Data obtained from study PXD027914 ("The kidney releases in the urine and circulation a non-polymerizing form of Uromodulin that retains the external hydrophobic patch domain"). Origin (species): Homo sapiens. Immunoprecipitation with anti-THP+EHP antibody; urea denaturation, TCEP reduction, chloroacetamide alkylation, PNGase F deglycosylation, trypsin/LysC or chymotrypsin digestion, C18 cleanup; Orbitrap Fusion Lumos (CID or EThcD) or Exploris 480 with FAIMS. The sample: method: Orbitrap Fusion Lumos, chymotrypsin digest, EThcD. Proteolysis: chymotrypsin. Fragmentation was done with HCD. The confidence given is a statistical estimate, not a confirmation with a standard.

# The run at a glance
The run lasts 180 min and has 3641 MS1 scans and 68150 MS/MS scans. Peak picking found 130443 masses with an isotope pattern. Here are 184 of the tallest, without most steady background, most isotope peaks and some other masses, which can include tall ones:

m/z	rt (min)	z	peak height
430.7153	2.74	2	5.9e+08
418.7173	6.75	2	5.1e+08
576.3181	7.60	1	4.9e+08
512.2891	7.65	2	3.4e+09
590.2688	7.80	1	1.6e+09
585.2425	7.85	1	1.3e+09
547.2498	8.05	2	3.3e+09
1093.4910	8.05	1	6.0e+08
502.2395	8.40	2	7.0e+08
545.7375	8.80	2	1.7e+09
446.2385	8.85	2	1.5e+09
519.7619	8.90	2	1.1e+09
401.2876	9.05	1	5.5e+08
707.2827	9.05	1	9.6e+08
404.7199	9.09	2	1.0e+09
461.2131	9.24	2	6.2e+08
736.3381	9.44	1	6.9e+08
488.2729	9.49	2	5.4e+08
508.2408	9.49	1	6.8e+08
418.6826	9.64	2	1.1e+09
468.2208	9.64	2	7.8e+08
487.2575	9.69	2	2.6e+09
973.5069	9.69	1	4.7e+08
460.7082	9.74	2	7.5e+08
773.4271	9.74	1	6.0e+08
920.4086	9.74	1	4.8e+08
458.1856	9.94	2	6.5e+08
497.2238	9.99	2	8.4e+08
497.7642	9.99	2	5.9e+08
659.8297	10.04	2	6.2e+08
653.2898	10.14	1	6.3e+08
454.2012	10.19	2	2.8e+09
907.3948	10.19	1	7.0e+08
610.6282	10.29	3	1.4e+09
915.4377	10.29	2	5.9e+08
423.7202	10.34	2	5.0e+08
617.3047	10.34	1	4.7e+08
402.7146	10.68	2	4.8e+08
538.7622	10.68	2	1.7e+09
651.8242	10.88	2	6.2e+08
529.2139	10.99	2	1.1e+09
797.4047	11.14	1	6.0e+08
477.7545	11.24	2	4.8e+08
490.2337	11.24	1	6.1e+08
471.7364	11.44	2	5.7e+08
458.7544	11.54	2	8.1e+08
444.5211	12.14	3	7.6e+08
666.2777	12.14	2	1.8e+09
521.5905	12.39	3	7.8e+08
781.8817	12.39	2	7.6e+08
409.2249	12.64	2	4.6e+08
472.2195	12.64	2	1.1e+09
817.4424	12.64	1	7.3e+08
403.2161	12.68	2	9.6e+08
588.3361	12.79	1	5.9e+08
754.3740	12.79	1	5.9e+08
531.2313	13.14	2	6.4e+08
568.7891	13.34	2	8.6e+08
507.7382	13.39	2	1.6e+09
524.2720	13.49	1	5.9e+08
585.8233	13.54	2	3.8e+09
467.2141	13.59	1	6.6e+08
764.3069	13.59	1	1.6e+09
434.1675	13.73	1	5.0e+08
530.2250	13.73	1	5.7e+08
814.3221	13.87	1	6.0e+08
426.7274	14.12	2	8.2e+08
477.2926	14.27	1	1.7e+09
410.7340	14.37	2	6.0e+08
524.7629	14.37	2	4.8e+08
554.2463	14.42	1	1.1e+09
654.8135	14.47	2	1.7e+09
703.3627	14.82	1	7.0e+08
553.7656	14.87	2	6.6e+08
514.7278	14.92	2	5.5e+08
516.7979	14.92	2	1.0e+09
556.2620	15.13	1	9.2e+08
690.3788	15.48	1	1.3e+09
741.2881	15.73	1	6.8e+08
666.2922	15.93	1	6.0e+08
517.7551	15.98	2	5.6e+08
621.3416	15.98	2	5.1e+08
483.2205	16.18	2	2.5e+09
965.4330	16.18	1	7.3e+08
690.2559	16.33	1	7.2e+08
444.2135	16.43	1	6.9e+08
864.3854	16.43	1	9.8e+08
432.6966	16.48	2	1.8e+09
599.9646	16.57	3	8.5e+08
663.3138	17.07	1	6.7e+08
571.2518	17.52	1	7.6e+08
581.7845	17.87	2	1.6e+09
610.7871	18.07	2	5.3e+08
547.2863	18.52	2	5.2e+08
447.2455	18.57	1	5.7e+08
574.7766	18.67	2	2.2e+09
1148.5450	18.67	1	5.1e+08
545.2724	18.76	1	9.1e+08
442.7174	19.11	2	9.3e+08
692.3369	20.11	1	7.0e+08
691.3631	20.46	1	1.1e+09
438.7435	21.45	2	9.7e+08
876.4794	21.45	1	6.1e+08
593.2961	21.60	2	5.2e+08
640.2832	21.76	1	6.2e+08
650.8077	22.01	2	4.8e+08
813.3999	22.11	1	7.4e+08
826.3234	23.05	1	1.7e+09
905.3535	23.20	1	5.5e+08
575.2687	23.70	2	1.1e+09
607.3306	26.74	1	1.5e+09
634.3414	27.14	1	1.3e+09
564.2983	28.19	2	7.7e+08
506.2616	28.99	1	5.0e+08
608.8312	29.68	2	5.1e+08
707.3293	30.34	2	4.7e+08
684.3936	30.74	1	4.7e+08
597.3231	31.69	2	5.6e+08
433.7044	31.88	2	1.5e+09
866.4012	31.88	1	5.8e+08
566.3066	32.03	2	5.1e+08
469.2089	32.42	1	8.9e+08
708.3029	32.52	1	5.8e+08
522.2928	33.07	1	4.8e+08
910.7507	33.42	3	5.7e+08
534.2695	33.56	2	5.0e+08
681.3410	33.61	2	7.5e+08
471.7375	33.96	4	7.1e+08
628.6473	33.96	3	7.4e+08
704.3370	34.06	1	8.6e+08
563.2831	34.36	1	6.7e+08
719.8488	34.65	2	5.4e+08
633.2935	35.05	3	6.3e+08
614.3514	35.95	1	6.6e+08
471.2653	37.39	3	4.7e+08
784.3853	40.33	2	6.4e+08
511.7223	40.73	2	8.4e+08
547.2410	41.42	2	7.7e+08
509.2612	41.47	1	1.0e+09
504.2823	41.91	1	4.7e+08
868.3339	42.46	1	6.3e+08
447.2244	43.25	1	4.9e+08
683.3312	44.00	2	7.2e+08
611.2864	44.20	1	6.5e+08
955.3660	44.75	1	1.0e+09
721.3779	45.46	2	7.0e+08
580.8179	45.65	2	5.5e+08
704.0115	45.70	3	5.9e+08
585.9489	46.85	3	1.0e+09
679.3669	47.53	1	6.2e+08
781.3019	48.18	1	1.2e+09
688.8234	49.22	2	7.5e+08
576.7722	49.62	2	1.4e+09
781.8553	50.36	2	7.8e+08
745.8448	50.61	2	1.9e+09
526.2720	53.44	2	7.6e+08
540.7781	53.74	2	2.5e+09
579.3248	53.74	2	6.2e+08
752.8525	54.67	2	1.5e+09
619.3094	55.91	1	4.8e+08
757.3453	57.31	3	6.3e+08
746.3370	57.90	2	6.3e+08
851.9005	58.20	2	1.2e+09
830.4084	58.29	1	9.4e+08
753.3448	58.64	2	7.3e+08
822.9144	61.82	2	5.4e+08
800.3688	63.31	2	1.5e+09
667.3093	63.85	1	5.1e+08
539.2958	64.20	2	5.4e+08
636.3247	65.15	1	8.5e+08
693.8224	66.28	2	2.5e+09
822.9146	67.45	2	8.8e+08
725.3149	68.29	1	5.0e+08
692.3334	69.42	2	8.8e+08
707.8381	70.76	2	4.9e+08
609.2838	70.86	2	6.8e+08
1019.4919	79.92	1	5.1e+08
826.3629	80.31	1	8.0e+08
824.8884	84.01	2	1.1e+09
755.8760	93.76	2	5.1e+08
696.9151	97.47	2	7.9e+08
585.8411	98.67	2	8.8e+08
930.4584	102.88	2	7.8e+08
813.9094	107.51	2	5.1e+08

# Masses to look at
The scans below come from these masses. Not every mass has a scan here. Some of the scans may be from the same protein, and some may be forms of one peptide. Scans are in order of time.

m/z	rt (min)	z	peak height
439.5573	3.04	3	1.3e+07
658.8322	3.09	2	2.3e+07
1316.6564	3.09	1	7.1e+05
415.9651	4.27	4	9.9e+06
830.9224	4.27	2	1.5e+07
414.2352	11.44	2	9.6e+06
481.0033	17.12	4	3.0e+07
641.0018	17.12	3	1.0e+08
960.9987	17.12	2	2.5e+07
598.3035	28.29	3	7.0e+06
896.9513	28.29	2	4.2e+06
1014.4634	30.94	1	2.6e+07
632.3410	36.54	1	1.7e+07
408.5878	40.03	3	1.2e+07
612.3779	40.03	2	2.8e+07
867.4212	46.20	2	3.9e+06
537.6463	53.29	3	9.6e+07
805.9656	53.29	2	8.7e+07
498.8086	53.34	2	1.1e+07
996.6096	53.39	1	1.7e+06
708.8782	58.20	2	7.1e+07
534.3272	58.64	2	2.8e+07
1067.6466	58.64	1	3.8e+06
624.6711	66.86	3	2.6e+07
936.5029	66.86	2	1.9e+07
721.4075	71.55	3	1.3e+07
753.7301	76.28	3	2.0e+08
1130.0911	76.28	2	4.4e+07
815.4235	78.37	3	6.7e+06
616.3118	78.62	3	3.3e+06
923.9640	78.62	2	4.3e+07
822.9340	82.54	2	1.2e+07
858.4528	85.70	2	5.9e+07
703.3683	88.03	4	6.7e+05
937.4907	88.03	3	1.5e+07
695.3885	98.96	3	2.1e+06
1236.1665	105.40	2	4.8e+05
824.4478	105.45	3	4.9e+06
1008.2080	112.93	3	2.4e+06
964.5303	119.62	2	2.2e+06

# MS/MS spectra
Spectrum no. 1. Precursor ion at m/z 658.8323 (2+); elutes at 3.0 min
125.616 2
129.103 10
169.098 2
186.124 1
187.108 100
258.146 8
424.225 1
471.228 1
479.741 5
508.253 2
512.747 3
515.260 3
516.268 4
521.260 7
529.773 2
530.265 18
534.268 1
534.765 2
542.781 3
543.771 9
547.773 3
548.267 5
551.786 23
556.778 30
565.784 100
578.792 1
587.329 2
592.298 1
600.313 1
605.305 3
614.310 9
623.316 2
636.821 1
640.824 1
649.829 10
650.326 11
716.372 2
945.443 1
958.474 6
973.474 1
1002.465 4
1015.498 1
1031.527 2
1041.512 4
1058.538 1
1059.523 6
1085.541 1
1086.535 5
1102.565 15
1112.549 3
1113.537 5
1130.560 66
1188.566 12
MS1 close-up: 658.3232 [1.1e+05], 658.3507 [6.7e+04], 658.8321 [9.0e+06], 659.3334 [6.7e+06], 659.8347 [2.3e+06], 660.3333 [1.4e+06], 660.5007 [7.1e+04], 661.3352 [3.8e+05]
Sequence: KGGTSREGGQTAPA (firm, 99%)
Source protein: Gelsolin (GSN, P06396)
What each peak is: 187.108 is y2; 565.784 is b12++; 1130.560 is b12; 556.778 is b12-H2O++; 530.265 is b11++; 1102.565 is a12; 1188.566 is y13; 650.326 is prec-NH3++; 649.829 is prec-H2O++; 614.310 is b13++; 258.146 is y3; 521.260 is b11-H2O++; 1059.523 is b11; 958.474 is b10; 1113.537 is b12-NH3; 479.741 is b10++; 1041.512 is b11-H2O; 1112.549 is b12-H2O; 605.305 is b13-H2O++; 169.098 is b2-NH3; 1031.527 is a11; 716.372 is b7; 587.329 is b6; 973.474 is y10; 186.124 is b2; 471.228 is b10-NH3++

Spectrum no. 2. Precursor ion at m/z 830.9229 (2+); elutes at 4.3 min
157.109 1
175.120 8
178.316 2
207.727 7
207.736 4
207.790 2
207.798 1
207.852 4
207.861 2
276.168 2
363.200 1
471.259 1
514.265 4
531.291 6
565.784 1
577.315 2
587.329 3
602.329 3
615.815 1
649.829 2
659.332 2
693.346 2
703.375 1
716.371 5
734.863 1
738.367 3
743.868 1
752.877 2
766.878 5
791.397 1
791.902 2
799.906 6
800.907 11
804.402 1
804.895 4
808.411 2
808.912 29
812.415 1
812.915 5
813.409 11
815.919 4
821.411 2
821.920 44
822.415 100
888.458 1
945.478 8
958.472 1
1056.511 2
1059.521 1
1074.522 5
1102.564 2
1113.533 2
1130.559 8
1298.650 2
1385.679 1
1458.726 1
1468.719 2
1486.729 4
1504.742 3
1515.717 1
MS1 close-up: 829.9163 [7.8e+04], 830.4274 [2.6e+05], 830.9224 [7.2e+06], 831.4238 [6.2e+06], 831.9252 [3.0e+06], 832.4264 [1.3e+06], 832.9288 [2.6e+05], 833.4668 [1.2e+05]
Compared with scan 1, this peptide measures about 344.18 Da heavier. Shared peaks include scan 1's b6, b7, b10, b11, b12 and b12++. Moved by the same mass: scan 1's y2 to 531.291 (y5 here), y3 to 602.329 (y6 here).
Sequence: KGGTSREGGQTAPASTR (firm, 99%)
Source protein: Gelsolin (GSN, P06396)
What each peak is: 822.415 is prec-NH3++; 821.920 is prec-H2O++; 175.120 is y1; 1130.559 is b12; 945.478 is y10; 531.291 is y5; 716.371 is b7; 1074.522 is y11; 766.878 is y16++; 1486.729 is b16; 514.265 is y5-NH3; 602.329 is y6; 738.367 is y15++; 587.329 is b6; 659.332 is y13++; 1468.719 is b16-H2O; 649.829 is b14++; 276.168 is y2; 1298.650 is b14; 1113.533 is b12-NH3; 1102.564 is a12; 1056.511 is y11-H2O; 693.346 is b15++; 1059.521 is b11; 743.868 is b16++; 888.458 is y9; 1515.717 is y16-NH3; 703.375 is y7; 958.472 is b10; 565.784 is b12++; 157.109 is y1-H2O; 615.815 is y12++; 1385.679 is b15; 734.863 is b16-H2O++; 363.200 is y3

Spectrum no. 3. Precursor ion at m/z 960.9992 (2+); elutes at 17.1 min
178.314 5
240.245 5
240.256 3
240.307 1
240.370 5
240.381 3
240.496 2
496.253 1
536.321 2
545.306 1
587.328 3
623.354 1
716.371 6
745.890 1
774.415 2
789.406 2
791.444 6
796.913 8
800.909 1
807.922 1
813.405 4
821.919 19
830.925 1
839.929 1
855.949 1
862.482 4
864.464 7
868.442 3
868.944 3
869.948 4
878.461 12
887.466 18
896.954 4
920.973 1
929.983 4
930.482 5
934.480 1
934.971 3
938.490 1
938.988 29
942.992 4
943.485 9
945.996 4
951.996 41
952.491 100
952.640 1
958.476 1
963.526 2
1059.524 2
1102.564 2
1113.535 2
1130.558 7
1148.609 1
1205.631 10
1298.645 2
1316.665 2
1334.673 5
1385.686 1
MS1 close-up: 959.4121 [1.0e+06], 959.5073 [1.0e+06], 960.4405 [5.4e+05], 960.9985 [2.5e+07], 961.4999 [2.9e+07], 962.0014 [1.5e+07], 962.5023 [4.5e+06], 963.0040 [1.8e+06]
Compared with scan 2, the neutral mass is about 260.15 Da heavier. The peaks in common include that scan's b6, b7, b10, b11, b12, b14 and b15. Shifted by that mass: that scan's y2 to 536.321 (y4 here), y3 to 623.354 (y5 here), y5 to 791.444 (y7 here), y6 to 862.482 (y8 here), y7 to 963.526 (y9 here).
Sequence: KGGTSREGGQTAPASTRLF (firm, 99%)
Source protein: Gelsolin (GSN, P06396)
What each peak is: 952.491 is prec-NH3++; 951.996 is prec-H2O++; 821.919 is b17++; 878.461 is b18++; 1205.631 is y12; 1130.558 is b12; 791.444 is y7; 716.371 is b7; 930.482 is a10; 1334.673 is y13; 869.948 is b18-NH3++; 813.405 is b17-NH3++; 896.954 is y18++; 862.482 is y8; 587.328 is b6; 868.944 is y17++ M+1; 868.442 is y17++; 1102.564 is a12; 774.415 is y7-NH3; 1316.665 is y13-H2O; 1113.535 is b12-NH3; 789.406 is y15++; 1298.645 is b14; 536.321 is y4; 963.526 is y9; 1059.524 is b11; 1148.609 is y11; 623.354 is y5; 958.476 is b10; 745.890 is y14++; 830.925 is y16-H2O++; 839.929 is y16++; 1385.686 is b15

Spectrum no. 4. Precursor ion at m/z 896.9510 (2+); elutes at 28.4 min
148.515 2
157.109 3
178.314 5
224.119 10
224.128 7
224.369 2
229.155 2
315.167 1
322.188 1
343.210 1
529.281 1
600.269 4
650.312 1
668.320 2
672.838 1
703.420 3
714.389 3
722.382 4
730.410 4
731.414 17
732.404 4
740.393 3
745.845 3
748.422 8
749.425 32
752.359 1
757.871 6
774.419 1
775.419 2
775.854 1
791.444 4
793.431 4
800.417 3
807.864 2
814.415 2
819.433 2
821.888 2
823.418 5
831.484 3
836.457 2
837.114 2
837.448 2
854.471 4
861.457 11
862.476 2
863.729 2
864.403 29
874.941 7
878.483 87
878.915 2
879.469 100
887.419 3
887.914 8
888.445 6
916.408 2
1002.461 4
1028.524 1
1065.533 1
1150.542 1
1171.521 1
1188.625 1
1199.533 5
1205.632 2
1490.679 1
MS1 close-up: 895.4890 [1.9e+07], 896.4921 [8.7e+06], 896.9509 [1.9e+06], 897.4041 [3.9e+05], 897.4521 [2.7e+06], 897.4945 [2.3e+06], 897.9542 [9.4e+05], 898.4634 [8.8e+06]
Relative to scan 3, this peptide measures about 128.10 Da lighter. The peaks in common include scan 3's y7, y8 and y12. Shifted by that mass, divided by the ion's charge: that scan's b12 to 1002.461 (b11 here), b17++ to 757.871 (b16++ here), b18++ to 814.415 (b17++ here).
Sequence: GGTSREGGQTAPASTRLF (good, 90%)
Source protein: Gelsolin (GSN, P06396)
What each peak is: 757.871 is b16++; 888.445 is prec-NH3++; 1002.461 is b11; 791.444 is y7; 814.415 is b17++; 1205.632 is y12; 862.476 is y8; 774.419 is y7-NH3

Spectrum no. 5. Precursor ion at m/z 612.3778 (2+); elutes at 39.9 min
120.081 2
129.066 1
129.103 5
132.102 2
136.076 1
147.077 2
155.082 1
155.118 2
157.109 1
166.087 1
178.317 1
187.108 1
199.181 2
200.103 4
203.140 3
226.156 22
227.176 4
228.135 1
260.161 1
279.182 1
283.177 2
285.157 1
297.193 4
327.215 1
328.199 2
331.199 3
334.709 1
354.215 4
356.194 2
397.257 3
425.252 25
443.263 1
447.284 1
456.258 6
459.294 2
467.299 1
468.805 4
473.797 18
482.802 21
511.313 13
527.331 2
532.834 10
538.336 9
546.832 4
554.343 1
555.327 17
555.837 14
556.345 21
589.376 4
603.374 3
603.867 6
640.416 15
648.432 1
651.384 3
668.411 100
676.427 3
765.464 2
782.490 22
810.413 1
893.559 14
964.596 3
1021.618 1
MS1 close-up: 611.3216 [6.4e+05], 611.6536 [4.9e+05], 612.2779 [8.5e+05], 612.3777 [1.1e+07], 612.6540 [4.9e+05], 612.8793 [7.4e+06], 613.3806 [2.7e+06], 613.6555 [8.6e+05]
Sequence: RAVEVLPKAGAL (firm, 99%)
Source protein: Gelsolin (GSN, P06396)
What each peak is: 668.411 is b6; 425.252 is internal-PKAGA; 226.156 is internal-PK; 482.802 is b9++; 556.345 is y6; 473.797 is b9-H2O++; 555.327 is b5; 640.416 is a6; 893.559 is b8; 511.313 is b10++; 456.258 is b4; 603.867 is prec-NH3++; 546.832 is b11++; 354.215 is internal-PKAG; 200.103 is internal-AGA; 297.193 is internal-PKA; 603.374 is prec-H2O++; 651.384 is b6-NH3; 203.140 is y2; 331.199 is y4; 964.596 is b9; 765.464 is b7; 459.294 is y5; 527.331 is a5; 132.102 is y1; 328.199 is internal-KAGA; 260.161 is y3; 129.066 is internal-AG; 334.709 is b6++; 447.284 is b8++; 327.215 is b3; 1021.618 is b10

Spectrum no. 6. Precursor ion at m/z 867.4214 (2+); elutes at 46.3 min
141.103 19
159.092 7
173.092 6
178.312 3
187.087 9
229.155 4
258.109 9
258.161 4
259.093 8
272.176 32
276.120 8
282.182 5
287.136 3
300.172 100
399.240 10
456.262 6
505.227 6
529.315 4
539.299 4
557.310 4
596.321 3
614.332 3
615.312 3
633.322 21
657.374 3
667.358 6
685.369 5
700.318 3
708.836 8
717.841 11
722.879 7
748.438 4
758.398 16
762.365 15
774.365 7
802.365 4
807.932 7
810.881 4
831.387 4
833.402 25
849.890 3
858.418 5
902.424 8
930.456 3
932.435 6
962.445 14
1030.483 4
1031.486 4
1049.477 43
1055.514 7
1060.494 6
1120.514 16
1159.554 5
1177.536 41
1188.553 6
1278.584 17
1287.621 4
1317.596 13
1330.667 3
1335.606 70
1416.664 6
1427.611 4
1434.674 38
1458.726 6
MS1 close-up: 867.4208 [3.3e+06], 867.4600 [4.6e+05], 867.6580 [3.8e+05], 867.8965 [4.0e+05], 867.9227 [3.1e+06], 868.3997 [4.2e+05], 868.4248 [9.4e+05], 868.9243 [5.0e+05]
Sequence: LWVGTGASEAEKTGAQE (firm, 99%)
Source protein: Gelsolin (GSN, P06396)
What each peak is: 300.172 is b2; 1335.606 is y14; 1049.477 is y10; 1177.536 is y12; 1434.674 is y15; 272.176 is a2; 833.402 is y8; 633.322 is y6; 1278.584 is y13; 1120.514 is y11; 762.365 is y7; 962.445 is y9; 1317.596 is y14-H2O; 717.841 is y15++; 399.240 is b3; 258.109 is y2-H2O; 276.120 is y2; 708.836 is y15-H2O++; 259.093 is y2-NH3; 159.092 is imm W; 1416.664 is y15-H2O; 667.358 is b7-H2O; 1458.726 is b15; 505.227 is y5; 456.262 is b4; 685.369 is b7; 858.418 is prec-H2O++; 557.310 is b5; 539.299 is b5-H2O; 802.365 is y16-NH3++; 529.315 is a5; 810.881 is y16++; 596.321 is b6-H2O; 614.332 is b6; 657.374 is a7; 287.136 is internal-GTGA; 615.312 is b12++; 1330.667 is b13

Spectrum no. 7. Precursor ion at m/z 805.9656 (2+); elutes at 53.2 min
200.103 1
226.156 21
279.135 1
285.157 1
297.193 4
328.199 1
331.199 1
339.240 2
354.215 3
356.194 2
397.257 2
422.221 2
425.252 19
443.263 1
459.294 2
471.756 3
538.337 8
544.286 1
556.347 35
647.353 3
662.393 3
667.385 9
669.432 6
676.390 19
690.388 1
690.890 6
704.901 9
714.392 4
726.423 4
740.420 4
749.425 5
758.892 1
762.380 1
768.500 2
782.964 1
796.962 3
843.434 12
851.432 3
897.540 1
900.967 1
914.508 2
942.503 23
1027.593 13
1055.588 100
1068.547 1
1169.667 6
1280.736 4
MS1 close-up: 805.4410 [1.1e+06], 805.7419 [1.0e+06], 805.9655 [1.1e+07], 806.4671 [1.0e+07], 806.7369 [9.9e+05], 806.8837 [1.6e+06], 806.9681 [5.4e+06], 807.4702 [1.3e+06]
Compared with scan 5, this peptide measures about 387.18 Da heavier. Recurring here: scan 5's y4, y5 and y6. Moved by the same mass: that scan's b3 to 714.392 (b8 here), b4 to 843.434 (b9 here), b5 to 942.503 (b10 here), b6 to 1055.588 (b11 here), b8 to 1280.736 (b13 here).
Sequence: SAGATRAVEVLPKAGAL (firm, 99%)
Source protein: Gelsolin (GSN, P06396)
What each peak is: 1055.588 is b11; 556.347 is y6; 942.503 is b10; 226.156 is internal-PK; 676.390 is b14++; 425.252 is internal-PKAGA; 1027.593 is a11; 843.434 is b9; 704.901 is b15++; 667.385 is b14-H2O++; 669.432 is y7; 740.420 is b16++; 297.193 is internal-PKA; 1280.736 is b13; 714.392 is b8; 354.215 is internal-PKAG; 796.962 is prec-H2O++; 471.756 is b10++; 768.500 is y8; 459.294 is y5; 339.240 is internal-LPK; 422.221 is b9++; 914.508 is a10; 897.540 is y9; 544.286 is b6; 331.199 is y4; 328.199 is internal-KAGA; 200.103 is internal-AGA

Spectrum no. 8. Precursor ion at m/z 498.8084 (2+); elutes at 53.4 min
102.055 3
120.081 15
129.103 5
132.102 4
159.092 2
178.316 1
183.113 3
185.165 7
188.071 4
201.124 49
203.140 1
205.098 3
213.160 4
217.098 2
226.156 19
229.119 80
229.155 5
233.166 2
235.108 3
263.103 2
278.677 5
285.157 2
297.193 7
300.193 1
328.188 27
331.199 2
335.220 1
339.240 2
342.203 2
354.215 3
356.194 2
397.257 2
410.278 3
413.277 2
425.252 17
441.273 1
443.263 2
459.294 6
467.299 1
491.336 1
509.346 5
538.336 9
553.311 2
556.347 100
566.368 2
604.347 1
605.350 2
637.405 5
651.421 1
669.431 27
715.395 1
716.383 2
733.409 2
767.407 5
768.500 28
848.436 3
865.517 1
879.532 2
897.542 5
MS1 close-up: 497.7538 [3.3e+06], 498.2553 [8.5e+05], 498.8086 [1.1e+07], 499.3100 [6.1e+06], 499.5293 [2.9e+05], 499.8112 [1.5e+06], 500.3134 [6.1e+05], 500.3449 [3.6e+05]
Compared with scan 5, this peptide measures about 227.14 Da lighter. Recurring here: that scan's y1, y2, y4, y5 and y6. Shifted by that mass: that scan's b4 to 229.119 (b2 here), b5 to 328.188 (b3 here), b6 to 441.273 (b4 here).
Sequence: VEVLPKAGAL (firm, 99%)
Source protein: Gelsolin (GSN, P06396)
What each peak is: 556.347 is y6; 229.119 is b2; 201.124 is a2; 768.500 is y8; 328.188 is b3; 669.431 is y7; 226.156 is internal-PK; 425.252 is internal-PKAGA; 297.193 is internal-PKA; 185.165 is internal-VL-CO; 459.294 is y5; 897.542 is y9; 278.677 is y6++; 213.160 is internal-VL; 132.102 is y1; 354.215 is internal-PKAG; 410.278 is internal-LPKA; 102.055 is imm E; 339.240 is internal-LPK; 879.532 is y9-H2O; 342.203 is internal-EVL; 331.199 is y4; 413.277 is a4; 335.220 is y7++; 865.517 is b9; 300.193 is a3; 203.140 is y2; 441.273 is b4

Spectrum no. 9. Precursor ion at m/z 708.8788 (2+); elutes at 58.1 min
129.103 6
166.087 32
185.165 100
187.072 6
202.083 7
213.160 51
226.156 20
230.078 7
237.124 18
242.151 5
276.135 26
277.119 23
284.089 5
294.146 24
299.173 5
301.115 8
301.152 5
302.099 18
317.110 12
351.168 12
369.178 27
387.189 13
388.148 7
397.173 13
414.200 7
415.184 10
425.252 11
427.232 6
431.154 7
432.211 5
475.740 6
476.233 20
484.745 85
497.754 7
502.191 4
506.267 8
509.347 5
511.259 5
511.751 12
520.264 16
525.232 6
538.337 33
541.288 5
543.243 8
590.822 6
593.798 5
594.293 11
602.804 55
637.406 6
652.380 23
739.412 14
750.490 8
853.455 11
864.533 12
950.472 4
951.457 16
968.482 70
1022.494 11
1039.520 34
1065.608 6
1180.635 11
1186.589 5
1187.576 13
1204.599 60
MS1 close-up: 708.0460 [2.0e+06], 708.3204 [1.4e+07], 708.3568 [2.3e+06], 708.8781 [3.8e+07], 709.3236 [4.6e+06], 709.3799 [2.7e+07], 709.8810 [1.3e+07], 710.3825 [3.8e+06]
Sequence: PKAGALNSNDAFVL (good, 90%)
What each peak is: 484.745 is b10++; 968.482 is b10; 213.160 is y2-H2O; 1039.520 is b11; 538.337 is b6; 652.380 is b7; 226.156 is b2; 476.233 is b10-NH3++; 951.457 is b10-NH3; 520.264 is b11++; 739.412 is b8; 511.751 is b11-NH3++; 317.110 is internal-SND; 425.252 is b5; 853.455 is b9; 1022.494 is b11-NH3; 301.115 is internal-NDA; 388.148 is internal-SNDA; 431.154 is internal-NSND; 475.740 is b10-H2O++; 427.232 is b9++; 593.798 is b12++; 242.151 is internal-GAL; 299.173 is internal-ALN; 511.259 is b11-H2O++; 1186.589 is b12; 950.472 is b10-H2O

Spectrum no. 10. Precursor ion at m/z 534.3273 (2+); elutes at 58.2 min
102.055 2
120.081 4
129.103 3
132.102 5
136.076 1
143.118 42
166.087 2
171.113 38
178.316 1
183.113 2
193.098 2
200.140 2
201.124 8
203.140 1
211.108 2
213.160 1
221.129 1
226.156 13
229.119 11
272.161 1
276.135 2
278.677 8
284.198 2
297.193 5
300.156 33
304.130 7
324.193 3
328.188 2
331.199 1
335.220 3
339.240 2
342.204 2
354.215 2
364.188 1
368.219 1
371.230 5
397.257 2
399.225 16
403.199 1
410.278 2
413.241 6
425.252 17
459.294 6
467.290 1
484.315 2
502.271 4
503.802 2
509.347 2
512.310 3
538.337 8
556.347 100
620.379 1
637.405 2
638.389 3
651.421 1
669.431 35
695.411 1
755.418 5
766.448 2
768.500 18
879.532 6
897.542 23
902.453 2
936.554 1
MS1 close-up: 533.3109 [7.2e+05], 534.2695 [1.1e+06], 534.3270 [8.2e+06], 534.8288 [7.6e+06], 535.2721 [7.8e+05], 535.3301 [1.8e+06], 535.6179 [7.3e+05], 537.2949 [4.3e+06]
Relative to scan 8, this peptide measures about 71.04 Da heavier. Recurring here: scan 8's y4, y5, y6, y6++, y7, y7++, y8 and y9. Moved by the same mass: that scan's b2 to 300.156 (b3 here), b3 to 399.225 (b4 here), b4 to 512.310 (b5 here), b9 to 936.554 (b10 here).
Sequence: AVEVLPKAGAL (firm, 99%)
Source protein: Gelsolin (GSN, P06396)
What each peak is: 556.347 is y6; 143.118 is a2; 171.113 is b2; 669.431 is y7; 300.156 is b3; 897.542 is y9; 768.500 is y8; 425.252 is internal-PKAGA; 399.225 is b4; 226.156 is internal-PK; 229.119 is internal-VE; 278.677 is y6++; 201.124 is internal-VE-CO; 879.532 is y9-H2O; 459.294 is y5; 371.230 is a4; 132.102 is y1; 297.193 is internal-PKA; 335.220 is y7++; 324.193 is internal-EVL-H2O; 512.310 is b5; 342.204 is internal-EVL; 410.278 is internal-LPKA; 484.315 is a5; 339.240 is internal-LPK; 354.215 is internal-PKAG; 328.188 is internal-VEV; 200.140 is internal-KA; 102.055 is imm E; 211.108 is internal-VE-H2O; 936.554 is b10; 203.140 is y2; 213.160 is internal-VL; 331.199 is y4; 272.161 is a3

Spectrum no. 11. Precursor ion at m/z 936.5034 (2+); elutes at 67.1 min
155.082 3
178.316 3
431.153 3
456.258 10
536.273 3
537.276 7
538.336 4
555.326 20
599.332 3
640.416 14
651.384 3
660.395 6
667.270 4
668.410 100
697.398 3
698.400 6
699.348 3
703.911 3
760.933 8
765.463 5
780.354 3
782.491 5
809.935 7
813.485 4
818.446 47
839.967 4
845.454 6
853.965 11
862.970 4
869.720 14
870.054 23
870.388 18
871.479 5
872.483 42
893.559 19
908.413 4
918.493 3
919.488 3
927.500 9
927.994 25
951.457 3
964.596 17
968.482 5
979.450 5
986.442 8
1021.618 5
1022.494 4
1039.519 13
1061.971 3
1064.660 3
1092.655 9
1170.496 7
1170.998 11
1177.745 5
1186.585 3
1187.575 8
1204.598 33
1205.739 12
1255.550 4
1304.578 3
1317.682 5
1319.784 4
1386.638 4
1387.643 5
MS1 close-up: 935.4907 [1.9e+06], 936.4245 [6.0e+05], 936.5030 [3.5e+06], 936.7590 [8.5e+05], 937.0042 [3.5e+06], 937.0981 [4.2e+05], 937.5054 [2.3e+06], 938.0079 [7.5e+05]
Compared with scan 5, this peptide measures about 648.25 Da heavier. Recurring here: that scan's b4, b5, b6, b7, b8, b9 and b10. Shifted by that mass: scan 5's y1 to 780.354 (y7 here), y3 to 908.413 (y9 here), y4 to 979.450 (y10 here), y6 to 1204.598 (y12 here).
Sequence: RAVEVLPKAGALNSNDAF (firm, 99%)
Source protein: Gelsolin (GSN, P06396)
What each peak is: 668.410 is b6; 818.446 is b16++; 1204.598 is y12; 927.994 is prec-NH3++; 555.326 is b5; 893.559 is b8; 964.596 is b9; 640.416 is a6; 1205.739 is b12; 853.965 is b17++; 456.258 is b4; 1092.655 is b11; 927.500 is prec-H2O++; 760.933 is b15++; 1187.575 is y12-NH3; 809.935 is b16-NH3++; 660.395 is b13++; 845.454 is b17-NH3++; 979.450 is y10; 1021.618 is b10; 1317.682 is y13; 1177.745 is a12; 765.463 is b7; 1319.784 is b13; 538.336 is internal-PKAGAL; 908.413 is y9; 667.270 is y6; 651.384 is b6-NH3; 703.911 is b14++; 1064.660 is a11; 1186.585 is y12-H2O; 780.354 is y7; 431.153 is internal-NSND

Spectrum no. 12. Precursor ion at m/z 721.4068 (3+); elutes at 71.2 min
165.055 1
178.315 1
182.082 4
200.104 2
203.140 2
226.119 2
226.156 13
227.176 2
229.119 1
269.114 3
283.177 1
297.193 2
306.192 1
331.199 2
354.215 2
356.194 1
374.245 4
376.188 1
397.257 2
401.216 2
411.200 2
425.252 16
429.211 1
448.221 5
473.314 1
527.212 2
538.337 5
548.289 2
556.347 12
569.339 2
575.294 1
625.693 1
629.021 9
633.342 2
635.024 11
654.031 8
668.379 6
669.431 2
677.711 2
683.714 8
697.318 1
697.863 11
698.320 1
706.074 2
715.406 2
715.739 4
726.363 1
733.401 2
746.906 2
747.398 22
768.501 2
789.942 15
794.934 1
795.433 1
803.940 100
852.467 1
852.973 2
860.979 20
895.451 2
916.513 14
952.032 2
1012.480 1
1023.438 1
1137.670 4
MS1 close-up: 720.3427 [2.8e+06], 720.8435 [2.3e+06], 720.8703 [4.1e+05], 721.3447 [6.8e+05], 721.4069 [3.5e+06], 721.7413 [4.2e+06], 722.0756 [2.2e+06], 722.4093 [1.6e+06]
Relative to scan 7, the neutral mass is about 551.28 Da heavier. The peaks in common include scan 7's y4, y6, y7 and y8. Shifted by that mass, divided by the ion's charge: scan 7's b9++ to 697.863 (b14++ here), b10++ to 747.398 (b15++ here), b14++ to 952.032 (b19++ here).
Sequence: [-17.0265]-QVRANSAGATRAVEVLPKAGAL (good, 90%)
Source protein: Gelsolin (GSN, P06396)
What each peak is: 803.940 is b16++; 747.398 is b15++; 425.252 is internal-PKAGA; 916.513 is b18++; 226.156 is internal-PK; 556.347 is y6; 697.863 is b14++; 715.739 is prec-NH3+++; 354.215 is internal-PKAG; 715.406 is prec-H2O+++; 548.289 is b11++; 200.104 is internal-AGA; 297.193 is internal-PKA; 331.199 is y4; 669.431 is y7; 411.200 is b9-NH3++; 768.501 is y8; 633.342 is b13++; 952.032 is b19++; 203.140 is y2; 852.973 is b17++ M+1; 229.119 is internal-VE; 852.467 is b17++; 795.433 is b16-NH3++; 794.934 is b16-H2O++; 575.294 is b12-NH3++

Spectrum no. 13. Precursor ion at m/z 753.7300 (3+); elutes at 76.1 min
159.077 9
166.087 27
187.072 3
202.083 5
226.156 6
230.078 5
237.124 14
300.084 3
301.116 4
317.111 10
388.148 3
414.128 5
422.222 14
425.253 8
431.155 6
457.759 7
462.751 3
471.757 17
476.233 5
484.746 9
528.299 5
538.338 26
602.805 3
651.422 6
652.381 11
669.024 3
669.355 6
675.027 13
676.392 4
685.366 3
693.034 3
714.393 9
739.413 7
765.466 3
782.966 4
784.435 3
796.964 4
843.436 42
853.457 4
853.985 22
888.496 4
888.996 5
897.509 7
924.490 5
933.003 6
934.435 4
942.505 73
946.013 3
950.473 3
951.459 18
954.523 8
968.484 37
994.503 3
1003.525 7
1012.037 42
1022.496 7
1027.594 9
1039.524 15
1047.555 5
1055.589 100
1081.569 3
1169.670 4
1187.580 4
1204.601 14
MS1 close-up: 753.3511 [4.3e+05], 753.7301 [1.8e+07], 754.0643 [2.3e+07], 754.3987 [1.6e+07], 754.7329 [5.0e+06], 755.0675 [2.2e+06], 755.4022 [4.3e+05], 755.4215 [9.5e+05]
Relative to scan 11, the neutral mass is about 387.18 Da heavier. The peaks in common include that scan's y12. Moved by the same mass, divided by the ion's charge: scan 11's b4 to 843.436 (b9 here), b5 to 942.505 (b10 here), b6 to 1055.589 (b11 here), b13++ to 853.985 (b18++ here), b14++ to 897.509 (b19++ here).
Sequence: SAGATRAVEVLPKAGALNSNDAF (firm, 99%)
Source protein: Gelsolin (GSN, P06396)
What each peak is: 1055.589 is b11; 942.505 is b10; 1012.037 is b21++; 843.436 is b9; 166.087 is y1; 538.338 is internal-PKAGAL; 853.985 is b18++; 471.757 is b10++; 237.124 is y2; 1204.601 is y12; 422.222 is b9++; 317.111 is internal-SND; 714.393 is b8; 1027.594 is a11; 159.077 is b2; 954.523 is b20++; 425.253 is internal-PKAGA; 897.509 is b19++; 1003.525 is b21-NH3++; 226.156 is internal-PK; 431.155 is internal-NSND; 202.083 is internal-NS; 924.490 is b10-H2O; 528.299 is b11++; 888.996 is b19-NH3++; 1047.555 is b22++; 230.078 is internal-ND; 796.964 is b17++; 888.496 is b19-H2O++; 1187.580 is y12-NH3; 676.392 is b14++; 301.116 is internal-NDA; 187.072 is internal-DA; 388.148 is internal-SNDA; 602.805 is y12++; 462.751 is b10-H2O++; 946.013 is b20-NH3++

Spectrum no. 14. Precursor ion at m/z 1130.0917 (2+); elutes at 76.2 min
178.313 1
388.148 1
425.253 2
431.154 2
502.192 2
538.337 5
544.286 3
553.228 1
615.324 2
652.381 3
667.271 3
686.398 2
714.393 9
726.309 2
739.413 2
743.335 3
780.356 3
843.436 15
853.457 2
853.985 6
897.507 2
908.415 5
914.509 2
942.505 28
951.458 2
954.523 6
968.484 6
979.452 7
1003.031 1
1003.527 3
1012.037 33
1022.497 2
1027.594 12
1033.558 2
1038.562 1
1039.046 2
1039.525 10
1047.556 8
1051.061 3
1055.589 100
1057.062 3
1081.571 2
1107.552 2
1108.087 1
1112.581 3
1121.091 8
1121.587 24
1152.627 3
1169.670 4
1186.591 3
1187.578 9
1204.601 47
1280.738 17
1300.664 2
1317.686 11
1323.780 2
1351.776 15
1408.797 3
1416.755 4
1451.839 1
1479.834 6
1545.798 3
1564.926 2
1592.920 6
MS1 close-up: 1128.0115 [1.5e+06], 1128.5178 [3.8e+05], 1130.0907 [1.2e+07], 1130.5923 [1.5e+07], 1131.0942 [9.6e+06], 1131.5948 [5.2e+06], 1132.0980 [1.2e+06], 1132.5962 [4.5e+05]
Same neutral mass as scan 13, in a different charge state and at about the same time. The peaks in common include scan 13's b10, b11, b18++, b19++, b20++, b21++, b22++ and y12.
Sequence: SAGATRAVEVLPKAGALNSNDAF (firm, 99%)
Source protein: Gelsolin (GSN, P06396)
What each peak is: 1055.589 is b11; 1204.601 is y12; 1012.037 is b21++; 942.505 is b10; 1121.587 is prec-NH3++; 1280.738 is b13; 843.436 is b9; 1351.776 is b14; 1027.594 is a11; 1317.686 is y13; 1187.578 is y12-NH3; 714.393 is b8; 1121.091 is prec-H2O++; 1047.556 is b22++; 979.452 is y10; 1479.834 is b16; 1592.920 is b17; 853.985 is b18++; 954.523 is b20++; 538.337 is internal-PKAGAL; 908.415 is y9; 1416.755 is y14; 667.271 is y6; 1408.797 is b15; 780.356 is y7; 1003.527 is b21-NH3++; 1186.591 is y12-H2O; 1545.798 is y15; 544.286 is b6; 1051.061 is y21++; 897.507 is b19++; 914.509 is a10; 1323.780 is a14; 1107.552 is y11; 1039.046 is b22-NH3++; 1300.664 is y13-NH3; 431.154 is internal-NSND; 615.324 is b7; 425.253 is internal-PKAGA; 1564.926 is a17; 686.398 is a8; 1038.562 is b11-NH3; 388.148 is internal-SNDA; 1451.839 is a16; 1003.031 is b21-H2O++; 553.228 is y5

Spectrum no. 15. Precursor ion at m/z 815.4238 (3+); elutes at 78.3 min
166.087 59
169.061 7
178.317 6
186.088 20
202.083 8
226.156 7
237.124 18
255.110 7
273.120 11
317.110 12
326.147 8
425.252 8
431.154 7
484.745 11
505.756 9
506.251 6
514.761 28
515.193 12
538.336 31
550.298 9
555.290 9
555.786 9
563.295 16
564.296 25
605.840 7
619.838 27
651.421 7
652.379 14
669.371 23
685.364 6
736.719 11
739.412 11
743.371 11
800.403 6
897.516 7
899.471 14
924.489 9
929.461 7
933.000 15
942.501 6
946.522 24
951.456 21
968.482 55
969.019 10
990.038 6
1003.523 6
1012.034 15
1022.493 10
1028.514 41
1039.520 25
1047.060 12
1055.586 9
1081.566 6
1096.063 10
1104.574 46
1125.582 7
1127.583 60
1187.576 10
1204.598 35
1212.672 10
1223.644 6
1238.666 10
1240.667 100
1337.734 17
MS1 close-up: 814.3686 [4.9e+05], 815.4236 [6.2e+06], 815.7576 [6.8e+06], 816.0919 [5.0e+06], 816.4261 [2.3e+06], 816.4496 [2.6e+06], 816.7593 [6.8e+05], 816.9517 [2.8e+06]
Relative to scan 14, this peptide measures about 185.08 Da heavier. Recurring here: that scan's y12. Shifted by that mass: that scan's b7 to 800.403 (b9 here), b8 to 899.471 (b10 here), b9 to 1028.514 (b11 here), b10 to 1127.583 (b12 here), b11 to 1240.667 (b13 here).
Sequence: ANSAGATRAVEVLPKAGALNSNDAF (firm, 99%)
Source protein: Gelsolin (GSN, P06396)
What each peak is: 1240.667 is b13; 1127.583 is b12; 166.087 is y1; 1104.574 is b23++; 1028.514 is b11; 1204.598 is y12; 538.336 is internal-PKAGAL; 514.761 is b11++; 564.296 is b12++; 946.522 is b20++; 186.088 is b2; 237.124 is y2; 899.471 is b10; 317.110 is internal-SND; 1047.060 is b22++; 273.120 is b3; 1187.576 is y12-NH3; 1096.063 is b23-NH3++; 1212.672 is a13; 555.786 is b12-NH3++; 505.756 is b11-H2O++; 555.290 is b12-H2O++; 202.083 is internal-NS; 425.252 is internal-PKAGA; 326.147 is b4-H2O; 431.154 is internal-NSND; 169.061 is b2-NH3; 255.110 is b3-H2O; 226.156 is internal-PK; 990.038 is b21++; 800.403 is b9; 1223.644 is b13-NH3; 506.251 is b11-NH3++

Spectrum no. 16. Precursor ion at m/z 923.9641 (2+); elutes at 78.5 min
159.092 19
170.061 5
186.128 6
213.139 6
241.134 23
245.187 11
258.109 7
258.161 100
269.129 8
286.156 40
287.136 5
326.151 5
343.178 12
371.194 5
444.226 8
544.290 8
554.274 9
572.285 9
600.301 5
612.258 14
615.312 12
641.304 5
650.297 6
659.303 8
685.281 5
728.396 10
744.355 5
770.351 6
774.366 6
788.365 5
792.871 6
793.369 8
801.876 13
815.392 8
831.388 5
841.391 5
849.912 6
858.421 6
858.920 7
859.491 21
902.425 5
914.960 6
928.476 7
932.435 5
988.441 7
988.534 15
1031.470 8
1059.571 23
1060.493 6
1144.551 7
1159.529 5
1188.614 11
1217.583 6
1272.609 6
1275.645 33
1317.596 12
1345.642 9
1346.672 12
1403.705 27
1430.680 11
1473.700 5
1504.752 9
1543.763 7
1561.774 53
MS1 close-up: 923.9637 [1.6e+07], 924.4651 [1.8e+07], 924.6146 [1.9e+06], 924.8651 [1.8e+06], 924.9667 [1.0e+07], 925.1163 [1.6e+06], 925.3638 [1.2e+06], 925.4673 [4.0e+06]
Sequence: WVGTGASEAEKTGAQELL (firm, 99%)
Source protein: Gelsolin (GSN, P06396)
What each peak is: 258.161 is a2; 1561.774 is y16; 286.156 is b2; 1275.645 is y12; 1403.705 is y14; 1059.571 is y10; 859.491 is y8; 159.092 is imm W; 988.534 is y9; 801.876 is b16++; 1346.672 is y13; 343.178 is b3; 245.187 is y2; 1188.614 is y11; 1504.752 is y15; 554.274 is b6-H2O; 1345.642 is b14; 572.285 is b6; 444.226 is b4; 793.369 is b16-NH3++; 544.290 is a6; 988.441 is b10; 858.920 is b17++ M+1; 1543.763 is y16-H2O; 258.109 is internal-QE; 792.871 is b16-H2O++; 914.960 is prec-H2O++; 858.421 is b17++; 770.351 is b8-H2O; 849.912 is b17-NH3++; 1217.583 is b12; 1473.700 is b15; 641.304 is b7-H2O; 788.365 is b8; 841.391 is b9-H2O; 287.136 is internal-GTGA; 371.194 is internal-QEL

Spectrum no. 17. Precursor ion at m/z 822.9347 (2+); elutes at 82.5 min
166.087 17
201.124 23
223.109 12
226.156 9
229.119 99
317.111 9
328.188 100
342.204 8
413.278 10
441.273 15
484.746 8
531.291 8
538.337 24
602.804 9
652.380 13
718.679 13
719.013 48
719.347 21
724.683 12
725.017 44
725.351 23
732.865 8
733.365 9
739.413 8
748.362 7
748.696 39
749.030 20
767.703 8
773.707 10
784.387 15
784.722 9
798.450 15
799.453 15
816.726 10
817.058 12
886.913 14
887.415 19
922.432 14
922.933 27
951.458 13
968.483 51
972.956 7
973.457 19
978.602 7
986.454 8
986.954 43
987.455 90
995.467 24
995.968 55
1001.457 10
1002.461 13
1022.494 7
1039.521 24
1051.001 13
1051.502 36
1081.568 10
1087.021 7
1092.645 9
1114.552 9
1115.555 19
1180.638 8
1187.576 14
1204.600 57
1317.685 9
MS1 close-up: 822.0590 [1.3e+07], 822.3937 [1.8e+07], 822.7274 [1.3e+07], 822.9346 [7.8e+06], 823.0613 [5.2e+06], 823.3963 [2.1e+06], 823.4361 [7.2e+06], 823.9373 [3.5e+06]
Against scan 11, the neutral mass is about 227.14 Da lighter. The peaks in common include scan 11's y12 and y13. Shifted by that mass: scan 11's b4 to 229.119 (b2 here), b5 to 328.188 (b3 here), b6 to 441.273 (b4 here), b12 to 978.602 (b10 here), b13 to 1092.645 (b11 here).
Sequence: VEVLPKAGALNSNDAF (good, 90%)
Source protein: Gelsolin (GSN, P06396)
What each peak is: 328.188 is b3; 229.119 is b2; 1204.600 is y12; 538.337 is internal-PKAGAL; 201.124 is a2; 166.087 is y1; 441.273 is b4; 1187.576 is y12-NH3; 413.278 is a4; 1092.645 is b11; 602.804 is y12++; 1317.685 is y13; 317.111 is internal-SND; 342.204 is internal-EVL; 978.602 is b10

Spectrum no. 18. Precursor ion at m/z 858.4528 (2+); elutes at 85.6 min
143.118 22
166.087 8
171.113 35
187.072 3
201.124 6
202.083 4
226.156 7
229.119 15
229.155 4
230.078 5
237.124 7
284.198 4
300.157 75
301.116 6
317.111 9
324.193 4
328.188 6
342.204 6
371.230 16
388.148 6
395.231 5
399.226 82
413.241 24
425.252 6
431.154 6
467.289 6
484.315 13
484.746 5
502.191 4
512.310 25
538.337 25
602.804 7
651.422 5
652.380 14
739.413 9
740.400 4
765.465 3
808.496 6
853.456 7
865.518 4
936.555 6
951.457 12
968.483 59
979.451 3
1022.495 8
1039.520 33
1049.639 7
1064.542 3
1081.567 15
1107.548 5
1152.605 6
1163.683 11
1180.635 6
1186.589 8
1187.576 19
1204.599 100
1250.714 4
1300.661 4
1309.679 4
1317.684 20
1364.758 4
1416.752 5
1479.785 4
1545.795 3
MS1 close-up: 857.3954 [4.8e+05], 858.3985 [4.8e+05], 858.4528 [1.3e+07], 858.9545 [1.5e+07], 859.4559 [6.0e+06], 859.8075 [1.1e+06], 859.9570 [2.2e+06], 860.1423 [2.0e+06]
Compared with scan 17, this peptide measures about 71.04 Da heavier. Recurring here: scan 17's y1, y12, y12++ and y13. Moved by the same mass: scan 17's b2 to 300.157 (b3 here), b3 to 399.226 (b4 here), b4 to 512.310 (b5 here), b10 to 1049.639 (b11 here), b11 to 1163.683 (b12 here).
Sequence: AVEVLPKAGALNSNDAF (firm, 99%)
Source protein: Gelsolin (GSN, P06396)
What each peak is: 1204.599 is y12; 399.226 is b4; 300.157 is b3; 171.113 is b2; 512.310 is b5; 538.337 is internal-PKAGAL; 143.118 is a2; 1317.684 is y13; 1187.576 is y12-NH3; 371.230 is a4; 229.119 is internal-VE; 484.315 is a5; 1163.683 is b12; 317.111 is internal-SND; 166.087 is y1; 1186.589 is y12-H2O; 1049.639 is b11; 602.804 is y12++; 226.156 is internal-PK; 237.124 is y2; 425.252 is internal-PKAGA; 431.154 is internal-NSND; 342.204 is internal-EVL; 388.148 is internal-SNDA; 808.496 is b8; 301.116 is internal-NDA; 936.555 is b10; 328.188 is internal-VEV; 201.124 is internal-VE-CO; 1107.548 is y11; 1416.752 is y14; 230.078 is internal-ND; 202.083 is internal-NS; 1364.758 is b14; 1479.785 is b15; 324.193 is internal-EVL-H2O; 1300.661 is y13-NH3; 740.400 is b15++; 865.518 is b9; 1250.714 is b13; 187.072 is internal-DA; 979.451 is y10; 1545.795 is y15

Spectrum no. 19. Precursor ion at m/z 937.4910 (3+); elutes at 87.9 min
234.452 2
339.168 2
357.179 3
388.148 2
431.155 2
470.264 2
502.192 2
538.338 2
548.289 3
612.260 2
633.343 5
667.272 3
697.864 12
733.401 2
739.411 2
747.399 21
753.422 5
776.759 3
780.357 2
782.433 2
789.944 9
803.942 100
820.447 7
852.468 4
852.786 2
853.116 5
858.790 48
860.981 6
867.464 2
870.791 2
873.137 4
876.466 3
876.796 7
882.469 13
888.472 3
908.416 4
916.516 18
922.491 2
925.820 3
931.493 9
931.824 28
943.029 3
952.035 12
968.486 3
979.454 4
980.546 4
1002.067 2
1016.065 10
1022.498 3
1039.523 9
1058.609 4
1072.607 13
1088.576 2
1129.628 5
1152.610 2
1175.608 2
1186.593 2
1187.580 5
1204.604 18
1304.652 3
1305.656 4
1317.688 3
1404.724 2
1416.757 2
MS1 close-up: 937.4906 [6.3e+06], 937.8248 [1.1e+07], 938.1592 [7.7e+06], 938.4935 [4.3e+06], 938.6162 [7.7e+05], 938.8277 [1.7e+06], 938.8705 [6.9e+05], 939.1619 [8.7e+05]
Compared with scan 12, the neutral mass is about 648.25 Da heavier. The peaks in common include that scan's b11++, b13++, b14++, b15++, b16++, b17++, b18++ and b19++. Shifted by that mass: scan 12's y4 to 979.454 (y10 here), y6 to 1204.604 (y12 here), y7 to 1317.688 (y13 here), y8 to 1416.757 (y14 here).
Sequence: [-17.0265]-QVRANSAGATRAVEVLPKAGALNSNDAF (good, 90%)
Source protein: Gelsolin (GSN, P06396)
What each peak is: 803.942 is b16++; 931.824 is prec-NH3+++; 747.399 is b15++; 916.516 is b18++; 1204.604 is y12; 1072.607 is b22++; 697.864 is b14++; 952.035 is b19++; 1016.065 is b21++; 931.493 is prec-H2O+++; 1129.628 is b23++; 1187.580 is y12-NH3; 633.343 is b13++; 979.454 is y10; 980.546 is b20++; 852.468 is b17++; 908.416 is y9; 548.289 is b11++; 1317.688 is y13; 667.272 is y6; 943.029 is b19-H2O++; 538.338 is internal-PKAGAL; 780.357 is y7; 1416.757 is y14; 867.464 is y26+++; 431.155 is internal-NSND; 388.148 is internal-SNDA; 1186.593 is y12-H2O

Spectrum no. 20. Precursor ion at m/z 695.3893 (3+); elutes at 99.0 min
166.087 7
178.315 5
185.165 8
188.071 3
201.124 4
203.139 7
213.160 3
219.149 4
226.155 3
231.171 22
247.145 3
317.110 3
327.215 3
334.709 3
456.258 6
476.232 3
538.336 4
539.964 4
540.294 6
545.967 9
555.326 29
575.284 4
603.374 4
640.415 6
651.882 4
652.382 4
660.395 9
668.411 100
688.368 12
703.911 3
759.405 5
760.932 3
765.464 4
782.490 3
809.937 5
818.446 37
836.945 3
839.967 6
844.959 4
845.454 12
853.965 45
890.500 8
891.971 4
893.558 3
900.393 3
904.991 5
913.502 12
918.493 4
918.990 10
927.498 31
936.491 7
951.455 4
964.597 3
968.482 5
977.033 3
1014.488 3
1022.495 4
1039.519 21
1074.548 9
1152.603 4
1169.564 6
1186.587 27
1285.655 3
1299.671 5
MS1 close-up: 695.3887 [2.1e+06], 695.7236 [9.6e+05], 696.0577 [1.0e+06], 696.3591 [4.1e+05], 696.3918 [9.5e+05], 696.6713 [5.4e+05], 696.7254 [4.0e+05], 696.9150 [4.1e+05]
Compared with scan 11, this peptide measures about 212.15 Da heavier. Recurring here: scan 11's b7, b8, b9, b13++, b14++, b15++, b16++ and b17++.
Sequence: RAVEVLPKAGALNSNDAFVL (firm, 99%)
Source protein: Gelsolin (GSN, P06396)
What each peak is: 668.411 is b6; 853.965 is b17++; 818.446 is b16++; 927.498 is b18++; 555.326 is b5; 231.171 is y2; 845.454 is b17-NH3++; 918.990 is b18-NH3++; 660.395 is b13++; 456.258 is b4; 640.415 is a6; 809.937 is b16-NH3++; 538.336 is internal-PKAGAL; 219.149 is internal-FV-CO; 844.959 is b17-H2O++; 652.382 is b13-NH3++ M+1; 765.464 is b7; 651.882 is b13-NH3++; 603.374 is b12++; 918.493 is b18-H2O++; 334.709 is b6++; 760.932 is b15++; 247.145 is internal-FV; 703.911 is b14++; 327.215 is b3; 213.160 is y2-H2O; 893.558 is b8; 226.155 is internal-PK; 964.597 is b9; 317.110 is internal-SND; 977.033 is b19++

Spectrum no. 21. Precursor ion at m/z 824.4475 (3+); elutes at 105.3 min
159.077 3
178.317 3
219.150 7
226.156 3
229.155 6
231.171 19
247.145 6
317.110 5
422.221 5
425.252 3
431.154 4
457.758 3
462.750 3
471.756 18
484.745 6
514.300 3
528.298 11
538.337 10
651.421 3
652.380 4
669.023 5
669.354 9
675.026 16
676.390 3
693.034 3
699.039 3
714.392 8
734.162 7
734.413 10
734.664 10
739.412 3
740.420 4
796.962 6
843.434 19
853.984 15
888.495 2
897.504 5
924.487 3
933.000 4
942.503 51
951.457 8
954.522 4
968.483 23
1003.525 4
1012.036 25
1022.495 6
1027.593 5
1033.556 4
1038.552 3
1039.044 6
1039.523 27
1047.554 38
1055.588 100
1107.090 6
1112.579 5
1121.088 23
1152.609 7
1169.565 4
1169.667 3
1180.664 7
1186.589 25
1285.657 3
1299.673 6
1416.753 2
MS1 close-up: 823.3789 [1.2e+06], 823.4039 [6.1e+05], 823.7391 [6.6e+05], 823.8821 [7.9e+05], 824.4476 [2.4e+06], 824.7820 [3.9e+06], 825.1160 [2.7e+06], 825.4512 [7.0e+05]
Relative to scan 14, this peptide measures about 212.15 Da heavier. The peaks in common include that scan's b9, b10, b11, b18++, b19++, b20++, b21++ and b22++. Shifted by that mass: scan 14's y12 to 1416.753 (y14 here).
Sequence: SAGATRAVEVLPKAGALNSNDAFVL (firm, 99%)
Source protein: Gelsolin (GSN, P06396)
What each peak is: 1055.588 is b11; 942.503 is b10; 1047.554 is b22++; 1012.036 is b21++; 1121.088 is b23++; 843.434 is b9; 231.171 is y2; 471.756 is b10++; 853.984 is b18++; 528.298 is b11++; 538.337 is internal-PKAGAL; 714.392 is b8; 219.150 is internal-FV-CO; 1039.044 is b22-NH3++; 796.962 is b17++; 247.145 is internal-FV; 897.504 is b19++; 422.221 is b9++; 1027.593 is a11; 1112.579 is b23-NH3++; 317.110 is internal-SND; 954.522 is b20++; 1003.525 is b21-NH3++; 740.420 is b16++; 431.154 is internal-NSND; 159.077 is b2; 1038.552 is b11-NH3; 924.487 is b10-H2O; 462.750 is b10-H2O++; 425.252 is internal-PKAGA; 676.390 is b14++; 226.156 is internal-PK; 1416.753 is y14; 888.495 is b19-H2O++

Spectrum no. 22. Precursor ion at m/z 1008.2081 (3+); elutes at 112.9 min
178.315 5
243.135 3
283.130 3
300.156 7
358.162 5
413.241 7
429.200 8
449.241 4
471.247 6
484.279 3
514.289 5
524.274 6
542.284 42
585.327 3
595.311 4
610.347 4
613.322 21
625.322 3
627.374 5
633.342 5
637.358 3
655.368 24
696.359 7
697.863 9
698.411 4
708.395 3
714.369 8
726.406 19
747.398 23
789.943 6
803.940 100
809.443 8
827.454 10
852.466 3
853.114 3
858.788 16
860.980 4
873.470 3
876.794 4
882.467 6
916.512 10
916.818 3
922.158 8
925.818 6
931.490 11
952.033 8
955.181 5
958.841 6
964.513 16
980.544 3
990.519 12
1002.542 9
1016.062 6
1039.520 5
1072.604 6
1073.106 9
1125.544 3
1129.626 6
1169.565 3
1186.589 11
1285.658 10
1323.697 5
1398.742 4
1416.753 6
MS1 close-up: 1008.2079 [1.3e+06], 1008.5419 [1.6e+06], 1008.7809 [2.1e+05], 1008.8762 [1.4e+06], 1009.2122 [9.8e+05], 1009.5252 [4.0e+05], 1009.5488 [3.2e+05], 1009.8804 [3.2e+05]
Against scan 19, this peptide measures about 212.15 Da heavier. Shared peaks include scan 19's b16++, b17++, b18++, b19++, b20++, b21++, b22++ and b23++. Shifted by that mass: scan 19's y12 to 1416.753 (y14 here).
Sequence: [-17.0265]-QVRANSAGATRAVEVLPKAGALNSNDAFVL (good, 90%)
Source protein: Gelsolin (GSN, P06396)
What each peak is: 803.940 is b16++; 747.398 is b15++; 916.512 is b18++; 697.863 is b14++; 1073.106 is b22++ M+1; 1002.542 is prec-NH3+++; 952.033 is b19++; 300.156 is internal-AVE; 1072.604 is b22++; 1416.753 is y14; 1129.626 is b23++; 1016.062 is b21++; 633.342 is b13++; 1398.742 is y14-H2O; 852.466 is b17++; 980.544 is b20++

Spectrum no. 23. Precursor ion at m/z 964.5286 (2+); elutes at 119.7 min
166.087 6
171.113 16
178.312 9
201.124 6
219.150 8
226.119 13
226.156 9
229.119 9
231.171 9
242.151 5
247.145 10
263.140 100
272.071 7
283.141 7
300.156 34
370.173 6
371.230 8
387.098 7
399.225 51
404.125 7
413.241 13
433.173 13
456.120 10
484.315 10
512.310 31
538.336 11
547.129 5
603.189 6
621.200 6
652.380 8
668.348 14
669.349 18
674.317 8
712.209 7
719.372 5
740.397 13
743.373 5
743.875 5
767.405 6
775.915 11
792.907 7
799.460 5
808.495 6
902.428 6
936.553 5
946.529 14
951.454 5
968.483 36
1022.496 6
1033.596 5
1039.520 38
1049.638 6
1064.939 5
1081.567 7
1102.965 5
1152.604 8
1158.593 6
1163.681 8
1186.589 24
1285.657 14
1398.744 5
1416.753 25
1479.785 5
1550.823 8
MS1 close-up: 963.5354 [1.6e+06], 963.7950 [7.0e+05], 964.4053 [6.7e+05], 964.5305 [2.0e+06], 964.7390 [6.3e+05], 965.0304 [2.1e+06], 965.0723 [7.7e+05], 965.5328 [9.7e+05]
Relative to scan 20, the neutral mass is about 156.10 Da lighter. The peaks in common include scan 20's y2. Moved by the same mass: scan 20's b3 to 171.113 (b2 here), b4 to 300.156 (b3 here), b5 to 399.225 (b4 here), b6 to 512.310 (b5 here), b9 to 808.495 (b8 here).
Sequence: AVEVLPKAGALNSNDAFVL (firm, 99%)
Source protein: Gelsolin (GSN, P06396)
What each peak is: 399.225 is b4; 300.156 is b3; 512.310 is b5; 1416.753 is y14; 171.113 is b2; 740.397 is b15++; 538.336 is internal-PKAGAL; 775.915 is b16++; 484.315 is a5; 231.171 is y2; 1163.681 is b12; 371.230 is a4; 1550.823 is b16; 1049.638 is b11; 767.405 is b16-NH3++; 808.495 is b8; 1479.785 is b15; 242.151 is internal-GAL; 1398.744 is y14-H2O; 936.553 is b10

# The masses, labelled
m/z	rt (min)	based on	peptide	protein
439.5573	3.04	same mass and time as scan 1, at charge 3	KGGTSREGGQTAPA	GSN
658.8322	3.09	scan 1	KGGTSREGGQTAPA	GSN
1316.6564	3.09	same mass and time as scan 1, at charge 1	KGGTSREGGQTAPA	GSN
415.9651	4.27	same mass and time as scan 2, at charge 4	KGGTSREGGQTAPASTR	GSN
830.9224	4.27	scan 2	KGGTSREGGQTAPASTR	GSN
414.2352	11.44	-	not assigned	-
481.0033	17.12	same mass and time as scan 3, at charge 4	KGGTSREGGQTAPASTRLF	GSN
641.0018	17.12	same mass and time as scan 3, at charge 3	KGGTSREGGQTAPASTRLF	GSN
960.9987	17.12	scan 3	KGGTSREGGQTAPASTRLF	GSN
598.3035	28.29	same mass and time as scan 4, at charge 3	GGTSREGGQTAPASTRLF	GSN
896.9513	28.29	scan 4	GGTSREGGQTAPASTRLF	GSN
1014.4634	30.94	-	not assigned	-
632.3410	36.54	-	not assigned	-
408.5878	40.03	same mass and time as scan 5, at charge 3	RAVEVLPKAGAL	GSN
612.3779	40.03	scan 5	RAVEVLPKAGAL	GSN
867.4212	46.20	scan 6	LWVGTGASEAEKTGAQE	GSN
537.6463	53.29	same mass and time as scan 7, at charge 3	SAGATRAVEVLPKAGAL	GSN
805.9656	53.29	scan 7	SAGATRAVEVLPKAGAL	GSN
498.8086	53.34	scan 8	VEVLPKAGAL	GSN
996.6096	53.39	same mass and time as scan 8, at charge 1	VEVLPKAGAL	GSN
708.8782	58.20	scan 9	PKAGALNSNDAFVL	-
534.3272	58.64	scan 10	AVEVLPKAGAL	GSN
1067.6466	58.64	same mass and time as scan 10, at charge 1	AVEVLPKAGAL	GSN
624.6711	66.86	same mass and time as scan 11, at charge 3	RAVEVLPKAGALNSNDAF	GSN
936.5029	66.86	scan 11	RAVEVLPKAGALNSNDAF	GSN
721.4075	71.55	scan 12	[-17.0265]-QVRANSAGATRAVEVLPKAGAL	GSN
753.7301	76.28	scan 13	SAGATRAVEVLPKAGALNSNDAF	GSN
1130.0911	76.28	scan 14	SAGATRAVEVLPKAGALNSNDAF	GSN
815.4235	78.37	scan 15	ANSAGATRAVEVLPKAGALNSNDAF	GSN
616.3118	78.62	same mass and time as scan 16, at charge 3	WVGTGASEAEKTGAQELL	GSN
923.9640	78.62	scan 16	WVGTGASEAEKTGAQELL	GSN
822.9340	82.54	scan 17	VEVLPKAGALNSNDAF	GSN
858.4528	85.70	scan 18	AVEVLPKAGALNSNDAF	GSN
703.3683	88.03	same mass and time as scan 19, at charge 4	[-17.0265]-QVRANSAGATRAVEVLPKAGALNSNDAF	GSN
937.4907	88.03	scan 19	[-17.0265]-QVRANSAGATRAVEVLPKAGALNSNDAF	GSN
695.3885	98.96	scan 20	RAVEVLPKAGALNSNDAFVL	GSN
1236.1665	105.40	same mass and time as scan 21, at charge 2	SAGATRAVEVLPKAGALNSNDAFVL	GSN
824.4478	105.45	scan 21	SAGATRAVEVLPKAGALNSNDAFVL	GSN
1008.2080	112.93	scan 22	[-17.0265]-QVRANSAGATRAVEVLPKAGALNSNDAFVL	GSN
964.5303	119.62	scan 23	AVEVLPKAGALNSNDAFVL	GSN

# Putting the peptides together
- Scans 1, 2, 3, 4, 5, 6, 7, 8, 10, 11, 12, 13, 14, 15, 16, 17, 18, 19, 20, 21, 22 and 23: 21 peptides of Gelsolin (GSN, P06396). These scans cover residues 548-596 and 604-622 of its 782 residues.